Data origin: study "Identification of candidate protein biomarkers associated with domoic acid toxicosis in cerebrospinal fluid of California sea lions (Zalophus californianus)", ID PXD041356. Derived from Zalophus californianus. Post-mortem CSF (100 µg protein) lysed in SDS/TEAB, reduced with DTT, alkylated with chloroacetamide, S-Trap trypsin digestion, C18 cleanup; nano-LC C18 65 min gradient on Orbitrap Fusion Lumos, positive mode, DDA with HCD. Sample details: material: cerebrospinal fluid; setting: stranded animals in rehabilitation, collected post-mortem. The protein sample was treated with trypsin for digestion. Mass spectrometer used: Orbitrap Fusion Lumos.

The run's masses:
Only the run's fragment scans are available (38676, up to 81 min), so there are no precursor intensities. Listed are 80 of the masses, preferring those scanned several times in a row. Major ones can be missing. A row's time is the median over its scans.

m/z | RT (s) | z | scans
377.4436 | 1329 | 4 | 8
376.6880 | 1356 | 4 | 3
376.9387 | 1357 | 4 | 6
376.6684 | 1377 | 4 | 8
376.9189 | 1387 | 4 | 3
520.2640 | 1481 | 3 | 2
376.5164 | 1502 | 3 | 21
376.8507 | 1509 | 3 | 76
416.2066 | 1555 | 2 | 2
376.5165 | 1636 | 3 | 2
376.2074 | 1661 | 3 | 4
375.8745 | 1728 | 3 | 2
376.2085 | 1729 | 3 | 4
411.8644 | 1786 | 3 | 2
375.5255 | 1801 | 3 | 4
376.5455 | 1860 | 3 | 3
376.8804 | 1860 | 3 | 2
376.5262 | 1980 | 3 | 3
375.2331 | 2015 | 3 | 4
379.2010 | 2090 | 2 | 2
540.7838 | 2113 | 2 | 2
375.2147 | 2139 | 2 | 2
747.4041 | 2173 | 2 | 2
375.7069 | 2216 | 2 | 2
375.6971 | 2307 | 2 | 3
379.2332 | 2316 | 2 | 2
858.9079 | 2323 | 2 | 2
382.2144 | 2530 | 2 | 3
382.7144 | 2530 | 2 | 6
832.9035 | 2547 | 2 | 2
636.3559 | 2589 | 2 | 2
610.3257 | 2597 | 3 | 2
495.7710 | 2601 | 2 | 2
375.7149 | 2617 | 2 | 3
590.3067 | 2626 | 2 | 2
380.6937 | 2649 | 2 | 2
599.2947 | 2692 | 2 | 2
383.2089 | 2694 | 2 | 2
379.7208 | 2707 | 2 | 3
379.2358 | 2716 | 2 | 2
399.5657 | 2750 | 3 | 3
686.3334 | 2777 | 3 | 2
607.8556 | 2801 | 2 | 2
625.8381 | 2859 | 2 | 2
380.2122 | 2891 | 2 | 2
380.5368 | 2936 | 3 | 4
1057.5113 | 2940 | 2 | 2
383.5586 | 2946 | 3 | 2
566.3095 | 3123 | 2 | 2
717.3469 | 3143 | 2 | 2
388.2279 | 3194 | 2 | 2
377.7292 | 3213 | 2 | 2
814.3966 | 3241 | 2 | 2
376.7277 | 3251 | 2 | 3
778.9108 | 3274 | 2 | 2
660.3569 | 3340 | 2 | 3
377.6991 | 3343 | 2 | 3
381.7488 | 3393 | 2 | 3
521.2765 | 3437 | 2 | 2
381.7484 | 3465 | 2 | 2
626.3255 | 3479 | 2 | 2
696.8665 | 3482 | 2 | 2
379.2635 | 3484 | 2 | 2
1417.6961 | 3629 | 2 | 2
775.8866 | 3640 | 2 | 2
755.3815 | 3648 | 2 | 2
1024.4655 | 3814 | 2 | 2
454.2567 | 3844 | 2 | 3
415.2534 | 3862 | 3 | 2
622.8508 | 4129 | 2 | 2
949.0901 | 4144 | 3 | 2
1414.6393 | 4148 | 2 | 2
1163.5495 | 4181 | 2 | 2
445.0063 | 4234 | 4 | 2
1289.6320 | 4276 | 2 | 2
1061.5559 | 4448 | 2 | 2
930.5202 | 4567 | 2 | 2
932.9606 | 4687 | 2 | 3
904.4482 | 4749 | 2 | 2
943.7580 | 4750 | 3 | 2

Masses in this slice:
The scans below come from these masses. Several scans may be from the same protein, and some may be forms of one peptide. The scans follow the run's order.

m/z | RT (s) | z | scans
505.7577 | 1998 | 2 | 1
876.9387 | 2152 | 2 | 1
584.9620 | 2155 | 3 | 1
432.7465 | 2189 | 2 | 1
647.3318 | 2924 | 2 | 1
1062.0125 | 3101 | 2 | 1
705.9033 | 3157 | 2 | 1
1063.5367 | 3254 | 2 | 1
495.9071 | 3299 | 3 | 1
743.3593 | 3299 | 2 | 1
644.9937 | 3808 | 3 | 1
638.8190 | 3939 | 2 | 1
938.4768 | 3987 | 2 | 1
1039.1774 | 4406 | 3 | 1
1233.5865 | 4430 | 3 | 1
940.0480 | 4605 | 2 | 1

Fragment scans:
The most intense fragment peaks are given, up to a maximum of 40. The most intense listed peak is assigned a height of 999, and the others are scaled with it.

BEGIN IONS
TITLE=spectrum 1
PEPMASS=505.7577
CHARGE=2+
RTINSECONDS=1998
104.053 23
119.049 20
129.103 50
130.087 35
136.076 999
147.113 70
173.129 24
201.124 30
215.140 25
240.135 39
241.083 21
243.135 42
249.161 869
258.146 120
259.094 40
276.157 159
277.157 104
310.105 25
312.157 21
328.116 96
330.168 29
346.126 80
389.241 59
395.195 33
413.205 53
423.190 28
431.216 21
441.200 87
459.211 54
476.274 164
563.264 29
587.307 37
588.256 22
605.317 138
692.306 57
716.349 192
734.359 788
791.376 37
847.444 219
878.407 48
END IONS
First choice: YIEESIEK
Estimated probability: 0.99
Protein: Glutamine synthetase (GLUL, A0A6J2EBK8)
Identified fragments: 129.10 (y_1-H2O); 130.09 (y_1-NH3); 136.08 (Y immonium); 147.11 (y_1); 173.13 (internal SI-CO); 201.12 (internal SI); 215.14 (internal IE-CO); 241.08 (internal EE-H2O); 243.14 (internal IE); 249.16 (a_2); 258.15 (y_2-H2O); 259.09 (internal EE); 276.16 (y_2); 277.16 (b_2); 312.16 (internal ESI-H2O); 328.12 (internal EES-H2O); 330.17 (internal ESI); 346.13 (internal EES); 389.24 (y_3); 459.21 (internal IEES); 476.27 (y_4); 587.31 (y_5-H2O); 605.32 (y_5); 716.35 (y_6-H2O); 734.36 (y_6); 847.44 (y_7)

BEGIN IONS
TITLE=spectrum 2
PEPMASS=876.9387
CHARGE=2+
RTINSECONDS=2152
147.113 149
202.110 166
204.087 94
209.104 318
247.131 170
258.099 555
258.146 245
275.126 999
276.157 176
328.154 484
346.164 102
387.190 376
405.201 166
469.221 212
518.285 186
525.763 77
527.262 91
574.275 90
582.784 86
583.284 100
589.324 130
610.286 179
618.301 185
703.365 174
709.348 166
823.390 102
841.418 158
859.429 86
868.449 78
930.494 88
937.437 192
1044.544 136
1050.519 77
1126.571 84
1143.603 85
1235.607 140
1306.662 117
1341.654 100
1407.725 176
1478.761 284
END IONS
First choice: HHATYVNNLNAIEEK
Estimated probability: 0.99
Protein: Superoxide dismutase (SOD2, A0A6J2DQV0)
Identified fragments: 147.11 (y_1); 209.10 (internal HA); 247.13 (a_2); 258.15 (y_2-H2O); 275.13 (b_2); 276.16 (y_2); 328.15 (b_3-H2O); 346.16 (b_3); 387.19 (y_3-H2O); 405.20 (y_3); 469.22 (b_8++); 518.29 (y_4); 525.76 (b_9++); 574.28 (b_10-NH3++); 582.78 (b_10++); 583.28 (b_10++ isotope); 589.32 (y_5); 610.29 (b_5); 618.30 (b_11++); 703.37 (y_6); 709.35 (b_6); 823.39 (b_7); 930.49 (y_8); 937.44 (b_8); 1044.54 (y_9); 1050.52 (b_9); 1126.57 (y_10-NH3); 1143.60 (y_10); 1235.61 (b_11); 1306.66 (y_11); 1407.73 (y_12); 1478.76 (y_13)

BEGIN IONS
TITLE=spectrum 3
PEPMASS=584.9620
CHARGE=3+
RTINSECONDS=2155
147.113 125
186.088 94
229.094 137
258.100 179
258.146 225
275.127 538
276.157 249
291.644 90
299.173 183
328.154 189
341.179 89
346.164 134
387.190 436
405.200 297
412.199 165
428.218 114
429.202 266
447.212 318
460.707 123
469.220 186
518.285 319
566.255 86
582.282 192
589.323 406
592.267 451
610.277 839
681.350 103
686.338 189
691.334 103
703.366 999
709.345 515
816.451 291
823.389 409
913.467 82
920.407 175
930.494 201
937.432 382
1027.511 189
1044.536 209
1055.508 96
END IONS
The same neutral mass as scan 2, at another charge and at about the same time. The peaks in common include scan 2's y_1, y_2, y_3, y_4, y_5, y_6, y_8 and y_9.
First choice: HHATYVNNLNAIEEK
Estimated probability: 0.99
Protein: Superoxide dismutase (SOD2, A0A6J2DQV0)
Identified fragments: 147.11 (y_1); 186.09 (internal NA); 229.09 (internal NN); 258.15 (y_2-H2O); 275.13 (b_2); 276.16 (y_2); 299.17 (internal LNA); 328.15 (b_3-H2O); 346.16 (b_3); 387.19 (y_3-H2O); 405.20 (y_3); 412.20 (b_7++); 428.22 (internal NAIE); 429.20 (b_4-H2O); 447.21 (b_4); 460.71 (b_8-NH3++); 469.22 (b_8++); 518.29 (y_4); 582.28 (a_5); 589.32 (y_5); 592.27 (b_5-H2O); 610.28 (b_5); 681.35 (a_6); 686.34 (y_6-NH3); 691.33 (b_6-H2O); 703.37 (y_6); 709.35 (b_6); 816.45 (y_7); 823.39 (b_7); 913.47 (y_8-NH3); 920.41 (b_8-NH3); 930.49 (y_8); 937.43 (b_8); 1027.51 (y_9-NH3); 1044.54 (y_9)

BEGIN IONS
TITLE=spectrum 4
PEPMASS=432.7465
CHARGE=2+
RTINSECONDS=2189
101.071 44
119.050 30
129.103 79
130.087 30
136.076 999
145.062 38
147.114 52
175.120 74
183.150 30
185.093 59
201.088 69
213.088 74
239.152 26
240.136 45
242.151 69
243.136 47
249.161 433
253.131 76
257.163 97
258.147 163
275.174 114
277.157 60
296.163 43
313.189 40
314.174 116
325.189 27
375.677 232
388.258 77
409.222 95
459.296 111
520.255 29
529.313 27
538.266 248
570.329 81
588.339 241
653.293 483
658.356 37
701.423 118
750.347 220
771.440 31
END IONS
First choice: YLEALQK
Estimated probability: 0.99
Protein: Superoxide dismutase (SOD2, A0A6J2DQV0)
Identified fragments: 101.07 (Q immonium); 129.10 (y_1-H2O); 130.09 (y_1-NH3); 136.08 (Y immonium); 147.11 (y_1); 201.09 (internal EA); 242.15 (internal LQ); 243.14 (internal LE); 249.16 (a_2); 257.16 (y_2-H2O); 258.15 (y_2-NH3); 275.17 (y_2); 277.16 (b_2); 296.16 (internal LEA-H2O); 313.19 (internal ALQ); 314.17 (internal LEA); 388.26 (y_3); 459.30 (y_4); 570.33 (y_5-H2O); 588.34 (y_5); 701.42 (y_6)
Likely co-fragmented peptide: LPDESFR (2+, m/z 432.22): 175.12 (y_1); 409.22 (y_3); 538.27 (y_4); 653.29 (y_5); 750.35 (y_6)

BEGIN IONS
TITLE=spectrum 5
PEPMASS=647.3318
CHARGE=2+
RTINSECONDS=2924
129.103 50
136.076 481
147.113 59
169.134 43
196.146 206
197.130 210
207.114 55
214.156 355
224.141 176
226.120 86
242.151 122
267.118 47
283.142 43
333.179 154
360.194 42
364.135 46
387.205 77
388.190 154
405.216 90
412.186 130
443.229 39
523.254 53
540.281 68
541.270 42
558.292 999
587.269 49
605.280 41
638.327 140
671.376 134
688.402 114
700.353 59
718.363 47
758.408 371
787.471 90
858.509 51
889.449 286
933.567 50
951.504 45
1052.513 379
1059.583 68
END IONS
First choice: QLYMSLPQGEK
Estimated probability: 0.99
Protein: Glutamine synthetase (GLUL, A0A6J2EBK8)
Identified fragments: 129.10 (y_1-H2O); 136.08 (Y immonium); 147.11 (y_1); 214.16 (a_2); 224.14 (b_2-H2O); 226.12 (internal PQ); 242.15 (b_2); 283.14 (internal PQG); 333.18 (y_3); 387.21 (b_3-H2O); 388.19 (b_3-NH3); 405.22 (b_3); 412.19 (internal PQGE); 443.23 (y_4-H2O); 540.28 (y_5-H2O); 541.27 (y_5-NH3); 558.29 (y_5); 605.28 (b_5-H2O); 638.33 (precursor-H2O++); 671.38 (y_6); 718.36 (b_6-H2O); 758.41 (y_7); 889.45 (y_8); 1052.51 (y_9)

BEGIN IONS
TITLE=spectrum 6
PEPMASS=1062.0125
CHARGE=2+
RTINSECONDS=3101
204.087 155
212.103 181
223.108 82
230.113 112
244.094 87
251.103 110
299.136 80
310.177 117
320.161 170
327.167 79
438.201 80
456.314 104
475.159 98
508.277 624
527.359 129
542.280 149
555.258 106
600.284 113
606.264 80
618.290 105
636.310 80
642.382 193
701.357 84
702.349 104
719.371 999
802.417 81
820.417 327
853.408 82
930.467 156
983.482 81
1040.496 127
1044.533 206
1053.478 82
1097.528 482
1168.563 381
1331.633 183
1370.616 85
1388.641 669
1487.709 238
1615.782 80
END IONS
First choice: GVYSTQVGYAGGYTPNPTYK
Estimated probability: 0.99
Protein: Mitochondrial peptide methionine sulfoxide reductase (MSRA, A0A6J2DJR9)
Identified fragments: 212.10 (internal PN); 223.11 (internal YS-CO); 230.11 (internal TQ); 251.10 (internal YS); 310.18 (y_2); 320.16 (b_3); 508.28 (y_4); 618.29 (b_6-H2O); 636.31 (b_6); 701.36 (y_6-H2O); 702.35 (y_6-NH3); 719.37 (y_6); 802.42 (y_7-H2O); 820.42 (y_7); 983.48 (y_8); 1040.50 (y_9); 1053.48 (precursor-NH3++); 1097.53 (y_10); 1168.56 (y_11); 1331.63 (y_12); 1370.62 (y_13-H2O); 1388.64 (y_13); 1487.71 (y_14); 1615.78 (y_15)

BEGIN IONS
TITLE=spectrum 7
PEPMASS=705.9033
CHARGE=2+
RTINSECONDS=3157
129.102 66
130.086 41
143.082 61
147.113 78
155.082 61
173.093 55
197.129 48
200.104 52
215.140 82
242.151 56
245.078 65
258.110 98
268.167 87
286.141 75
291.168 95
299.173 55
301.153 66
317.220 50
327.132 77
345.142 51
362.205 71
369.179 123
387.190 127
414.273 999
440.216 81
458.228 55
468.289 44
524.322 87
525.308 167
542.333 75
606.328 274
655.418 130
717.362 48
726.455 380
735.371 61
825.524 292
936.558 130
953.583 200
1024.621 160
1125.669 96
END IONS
First choice: GDITAQVALQPGLK
Estimated probability: 0.99
Protein: Superoxide dismutase (SOD2, A0A6J2DQV0)
Identified fragments: 129.10 (y_1-H2O); 130.09 (y_1-NH3); 147.11 (y_1); 155.08 (internal PG); 173.09 (internal TA); 197.13 (internal IT-H2O); 200.10 (internal AQ); 215.14 (internal IT); 242.15 (internal LQ); 268.17 (internal PGL); 286.14 (b_3); 299.17 (internal AQV); 301.15 (internal TAQ); 317.22 (y_3); 369.18 (b_4-H2O); 387.19 (b_4); 414.27 (y_4); 440.22 (b_5-H2O); 458.23 (b_5); 525.31 (y_5-NH3); 542.33 (y_5); 655.42 (y_6); 726.46 (y_7); 825.52 (y_8); 936.56 (y_9-NH3); 953.58 (y_9); 1024.62 (y_10); 1125.67 (y_11)

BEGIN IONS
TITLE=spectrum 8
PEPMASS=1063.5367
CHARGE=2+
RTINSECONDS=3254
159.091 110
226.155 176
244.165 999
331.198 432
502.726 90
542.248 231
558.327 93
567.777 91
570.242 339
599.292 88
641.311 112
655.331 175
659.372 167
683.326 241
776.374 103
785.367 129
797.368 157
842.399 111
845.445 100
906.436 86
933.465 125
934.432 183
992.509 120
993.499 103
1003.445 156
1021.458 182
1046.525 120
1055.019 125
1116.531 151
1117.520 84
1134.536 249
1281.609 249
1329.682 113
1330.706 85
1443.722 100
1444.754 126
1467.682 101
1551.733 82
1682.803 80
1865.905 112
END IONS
First choice: FNGGGHINHSIFWTNLSPK
Estimated probability: 0.99
Protein: Superoxide dismutase (SOD2, A0A6J2DQV0)
Identified fragments: 159.09 (W immonium); 226.16 (y_2-H2O); 244.17 (y_2); 331.20 (y_3); 502.73 (b_10-NH3++); 542.25 (a_6); 558.33 (y_5); 567.78 (b_11++); 570.24 (b_6); 641.31 (b_12++); 655.33 (a_7); 659.37 (y_6); 683.33 (b_7); 797.37 (b_8); 845.45 (y_7); 906.44 (a_9); 934.43 (b_9); 992.51 (y_8); 1003.45 (b_10-H2O); 1021.46 (b_10); 1055.02 (precursor-NH3++); 1116.53 (b_11-H2O); 1117.52 (b_11-NH3); 1134.54 (b_11); 1281.61 (b_12); 1329.68 (y_11); 1443.72 (y_12); 1467.68 (b_13); 1551.73 (b_14-NH3); 1682.80 (b_15)

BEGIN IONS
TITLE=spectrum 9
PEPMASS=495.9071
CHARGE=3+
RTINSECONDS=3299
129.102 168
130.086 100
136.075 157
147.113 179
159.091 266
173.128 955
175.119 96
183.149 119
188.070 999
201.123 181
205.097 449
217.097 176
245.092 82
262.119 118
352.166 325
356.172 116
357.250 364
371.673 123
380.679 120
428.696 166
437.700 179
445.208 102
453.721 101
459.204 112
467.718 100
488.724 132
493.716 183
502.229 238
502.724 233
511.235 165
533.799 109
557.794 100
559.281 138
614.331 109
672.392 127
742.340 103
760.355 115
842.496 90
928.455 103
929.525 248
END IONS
First choice: FNGGGHINHSIFW
Estimated probability: 0.90
Protein: Superoxide dismutase (SOD2, A0A6J2DQV0)
Identified fragments: 159.09 (W immonium); 205.10 (y_1); 245.09 (b_2-NH3); 262.12 (b_2); 352.17 (y_2); 459.20 (b_9-NH3++); 467.72 (b_9++); 502.23 (b_10-H2O++); 502.72 (b_10-NH3++); 511.24 (b_10++)

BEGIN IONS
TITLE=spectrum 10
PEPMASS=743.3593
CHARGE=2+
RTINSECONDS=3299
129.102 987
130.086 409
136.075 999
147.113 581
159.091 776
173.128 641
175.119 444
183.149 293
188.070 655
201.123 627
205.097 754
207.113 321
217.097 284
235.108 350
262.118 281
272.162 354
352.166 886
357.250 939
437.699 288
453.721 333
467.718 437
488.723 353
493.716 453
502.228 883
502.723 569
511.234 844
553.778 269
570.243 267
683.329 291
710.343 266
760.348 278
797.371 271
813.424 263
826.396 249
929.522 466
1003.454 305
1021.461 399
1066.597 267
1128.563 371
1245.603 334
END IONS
The same neutral mass as scan 9, at another charge and at about the same time. Shared peaks include scan 9's b_2, b_9++, b_10++, y_1 and y_2.
First choice: FNGGGHINHSIFW
Estimated probability: 0.99
Protein: Superoxide dismutase (SOD2, A0A6J2DQV0)
Identified fragments: 159.09 (W immonium); 205.10 (y_1); 262.12 (b_2); 352.17 (y_2); 467.72 (b_9++); 502.23 (b_10-H2O++); 502.72 (b_10-NH3++); 511.23 (b_10++); 570.24 (b_6); 683.33 (b_7); 797.37 (b_8); 1003.45 (b_10-H2O); 1021.46 (b_10)

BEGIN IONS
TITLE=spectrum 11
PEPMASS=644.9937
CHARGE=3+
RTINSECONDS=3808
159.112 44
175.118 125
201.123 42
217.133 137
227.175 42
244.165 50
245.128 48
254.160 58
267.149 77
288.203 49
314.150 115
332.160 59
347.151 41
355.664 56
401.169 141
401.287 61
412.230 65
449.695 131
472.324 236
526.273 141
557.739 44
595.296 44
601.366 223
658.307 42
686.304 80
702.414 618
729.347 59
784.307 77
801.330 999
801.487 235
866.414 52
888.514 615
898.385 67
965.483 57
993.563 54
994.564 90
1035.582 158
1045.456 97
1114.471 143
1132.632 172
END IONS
First choice: RPSANC(cam)DPFSVTEALIR
Estimated probability: 0.99
Protein: Glutamine synthetase (GLUL, A0A6J2EBK8)
Identified fragments: 175.12 (y_1); 201.12 (internal VT); 217.13 (internal PF-CO); 227.18 (internal LI); 245.13 (internal PF); 254.16 (b_2); 288.20 (y_2); 314.15 (internal PFS-H2O); 332.16 (internal PFS); 401.17 (b_7++); 401.29 (y_3); 412.23 (b_4); 449.70 (b_8++); 472.32 (y_4); 526.27 (b_5); 557.74 (b_10-H2O++); 601.37 (y_5); 658.31 (a_6); 686.30 (b_6); 702.41 (y_6); 784.31 (b_7-NH3); 801.33 (b_7); 801.49 (y_7); 888.51 (y_8); 898.39 (b_8); 1035.58 (y_9); 1045.46 (b_9); 1114.47 (b_10-H2O); 1132.63 (y_10)

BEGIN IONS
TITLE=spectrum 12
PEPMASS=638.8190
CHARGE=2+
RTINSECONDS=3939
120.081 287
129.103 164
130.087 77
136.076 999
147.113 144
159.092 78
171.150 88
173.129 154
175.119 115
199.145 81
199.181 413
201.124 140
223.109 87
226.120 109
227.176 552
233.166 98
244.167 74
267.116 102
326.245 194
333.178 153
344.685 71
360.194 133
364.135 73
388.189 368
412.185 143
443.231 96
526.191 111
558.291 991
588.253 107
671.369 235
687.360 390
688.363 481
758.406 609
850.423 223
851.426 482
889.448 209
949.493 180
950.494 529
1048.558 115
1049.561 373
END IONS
Relative to scan 5, the neutral mass is about 17.03 Da lighter. Shared peaks include that scan's y_1, y_3, y_5, y_6, y_7 and y_8. Shifted by that mass: that scan's b_3 to 388.19.
First choice: (pyro)-QLYMSLPQGEK
Estimated probability: 0.99
Protein: Glutamine synthetase (GLUL, A0A6J2EBK8)
Identified fragments: 129.10 (y_1-H2O); 130.09 (y_1-NH3); 136.08 (Y immonium); 147.11 (y_1); 173.13 (internal SL-CO); 201.12 (internal SL); 226.12 (internal PQ); 333.18 (y_3); 360.19 (a_3); 388.19 (b_3); 412.19 (internal PQGE); 443.23 (y_4-H2O); 558.29 (y_5); 588.25 (b_5-H2O); 671.37 (y_6); 758.41 (y_7); 889.45 (y_8)

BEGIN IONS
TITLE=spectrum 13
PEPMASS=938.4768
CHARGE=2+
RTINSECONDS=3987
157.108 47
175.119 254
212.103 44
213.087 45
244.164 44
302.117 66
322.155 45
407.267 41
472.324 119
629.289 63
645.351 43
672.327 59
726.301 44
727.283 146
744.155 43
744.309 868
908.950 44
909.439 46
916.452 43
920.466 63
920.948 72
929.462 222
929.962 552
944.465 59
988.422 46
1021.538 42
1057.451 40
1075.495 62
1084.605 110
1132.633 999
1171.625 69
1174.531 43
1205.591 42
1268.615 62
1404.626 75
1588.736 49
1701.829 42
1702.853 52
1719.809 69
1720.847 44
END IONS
Against scan 11, the neutral mass is about 57.02 Da lighter. Recurring here: that scan's y_1, y_4 and y_10. Shifted by that mass: that scan's b_6 to 629.29, b_7 to 744.31, b_9 to 988.42.
First choice: RPSANCDPFSVTEALIR
Estimated probability: 0.99
Protein: Glutamine synthetase (GLUL, A0A6J2EBK8)
Identified fragments: 157.11 (y_1-H2O); 175.12 (y_1); 213.09 (internal DP); 472.32 (y_4); 629.29 (b_6); 726.30 (b_7-H2O); 727.28 (b_7-NH3); 744.31 (b_7); 929.46 (precursor-H2O++); 929.96 (precursor-NH3++); 988.42 (b_9); 1057.45 (b_10-H2O); 1132.63 (y_10); 1174.53 (b_11); 1404.63 (b_13); 1588.74 (b_15); 1701.83 (b_16); 1719.81 (y_16)

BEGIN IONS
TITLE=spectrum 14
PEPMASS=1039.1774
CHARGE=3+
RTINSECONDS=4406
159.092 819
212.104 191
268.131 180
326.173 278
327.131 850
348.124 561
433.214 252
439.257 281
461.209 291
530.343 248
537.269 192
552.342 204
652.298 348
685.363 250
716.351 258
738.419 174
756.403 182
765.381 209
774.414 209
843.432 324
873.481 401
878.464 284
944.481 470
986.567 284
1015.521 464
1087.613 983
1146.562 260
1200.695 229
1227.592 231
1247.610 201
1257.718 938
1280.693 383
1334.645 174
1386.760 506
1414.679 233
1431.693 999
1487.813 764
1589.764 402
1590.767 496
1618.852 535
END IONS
First choice: EGYPNDPIDLLWLGTPSTMATSASSHLNK
Estimated probability: 0.90
Protein: Glutamine synthetase (GLUL, A0A6J2EBK8)
Identified fragments: 159.09 (W immonium); 326.17 (internal DPI); 327.13 (internal PND); 439.26 (internal PIDL); 537.27 (internal PNDPI); 552.34 (internal PIDLL); 652.30 (internal PNDPID); 685.36 (y_6); 716.35 (y_14++); 738.42 (internal PIDLLW); 756.40 (y_7); 843.43 (y_8); 944.48 (y_9); 1015.52 (y_10); 1146.56 (y_11); 1227.59 (b_11); 1247.61 (y_12); 1334.65 (y_13); 1414.68 (y_14-NH3); 1431.69 (y_14); 1589.76 (y_16); 1590.77 (y_16 isotope)

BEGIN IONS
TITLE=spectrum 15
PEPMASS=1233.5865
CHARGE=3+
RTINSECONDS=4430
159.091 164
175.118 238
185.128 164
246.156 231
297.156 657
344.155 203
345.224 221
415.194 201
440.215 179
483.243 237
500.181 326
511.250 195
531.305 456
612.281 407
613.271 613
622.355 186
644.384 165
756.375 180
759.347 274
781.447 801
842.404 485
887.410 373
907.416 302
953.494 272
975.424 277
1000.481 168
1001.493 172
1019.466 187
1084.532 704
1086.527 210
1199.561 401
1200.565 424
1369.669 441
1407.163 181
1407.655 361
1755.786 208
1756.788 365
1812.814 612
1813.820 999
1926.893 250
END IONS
First choice: IAGTNAEVMPAQWEFQIGPC(cam)EGIDMGDHLWVAR
Estimated probability: 0.90
Protein: Glutamine synthetase (GLUL, A0A6J2EBK8)
Identified fragments: 159.09 (W immonium); 175.12 (y_1); 185.13 (b_2); 246.16 (y_2); 297.16 (internal PAQ); 344.16 (internal AGTN); 345.22 (y_3); 440.22 (b_5-NH3); 511.25 (b_6-NH3); 531.31 (y_4); 612.28 (internal PAQWE); 644.38 (y_5); 759.35 (internal PAQWEF); 781.45 (y_6); 953.49 (y_8); 1084.53 (y_9); 1199.56 (y_10); 1200.57 (y_10 isotope); 1755.79 (y_15); 1756.79 (b_16-NH3); 1812.81 (y_16); 1813.82 (y_16 isotope); 1926.89 (b_18-NH3)

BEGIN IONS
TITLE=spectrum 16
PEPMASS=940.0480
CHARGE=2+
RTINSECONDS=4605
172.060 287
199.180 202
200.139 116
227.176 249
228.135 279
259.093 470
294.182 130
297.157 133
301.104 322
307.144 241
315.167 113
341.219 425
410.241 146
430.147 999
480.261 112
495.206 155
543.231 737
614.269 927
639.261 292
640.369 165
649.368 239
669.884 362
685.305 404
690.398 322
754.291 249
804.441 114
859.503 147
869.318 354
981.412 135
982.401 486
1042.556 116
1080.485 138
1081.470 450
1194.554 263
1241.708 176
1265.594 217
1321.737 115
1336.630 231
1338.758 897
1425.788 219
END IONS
First choice: no peptide assigned

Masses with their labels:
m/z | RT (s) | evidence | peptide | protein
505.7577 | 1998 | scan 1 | YIEESIEK | GLUL
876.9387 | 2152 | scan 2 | HHATYVNNLNAIEEK | SOD2
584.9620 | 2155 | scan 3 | HHATYVNNLNAIEEK | SOD2
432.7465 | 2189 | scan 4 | YLEALQK | SOD2
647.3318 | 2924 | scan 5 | QLYMSLPQGEK | GLUL
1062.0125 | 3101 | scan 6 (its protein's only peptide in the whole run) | GVYSTQVGYAGGYTPNPTYK | MSRA (rests on one peptide)
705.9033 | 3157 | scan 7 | GDITAQVALQPGLK | SOD2
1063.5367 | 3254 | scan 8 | FNGGGHINHSIFWTNLSPK | SOD2
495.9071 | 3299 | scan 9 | FNGGGHINHSIFW | SOD2
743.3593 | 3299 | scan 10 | FNGGGHINHSIFW | SOD2
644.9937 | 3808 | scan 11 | RPSANC(cam)DPFSVTEALIR | GLUL
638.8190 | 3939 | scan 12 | (pyro)-QLYMSLPQGEK | GLUL
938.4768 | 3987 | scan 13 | RPSANCDPFSVTEALIR | GLUL
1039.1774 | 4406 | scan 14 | EGYPNDPIDLLWLGTPSTMATSASSHLNK | GLUL
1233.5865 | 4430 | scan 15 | IAGTNAEVMPAQWEFQIGPC(cam)EGIDMGDHLWVAR | GLUL
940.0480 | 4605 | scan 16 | unlabelled | -

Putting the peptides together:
- Scans 1, 5, 11, 12, 13, 14 and 15: 5 peptides of Glutamine synthetase (GLUL, A0A6J2EBK8). These scans cover residues 23-51, 55-65, 230-262, 309-316 and 381-397 of its 413 residues.
- Scans 2, 3, 4, 7, 8, 9 and 10: 5 peptides of Superoxide dismutase (SOD2, A0A6J2DQV0). These scans cover residues 54-108 of its 222 residues.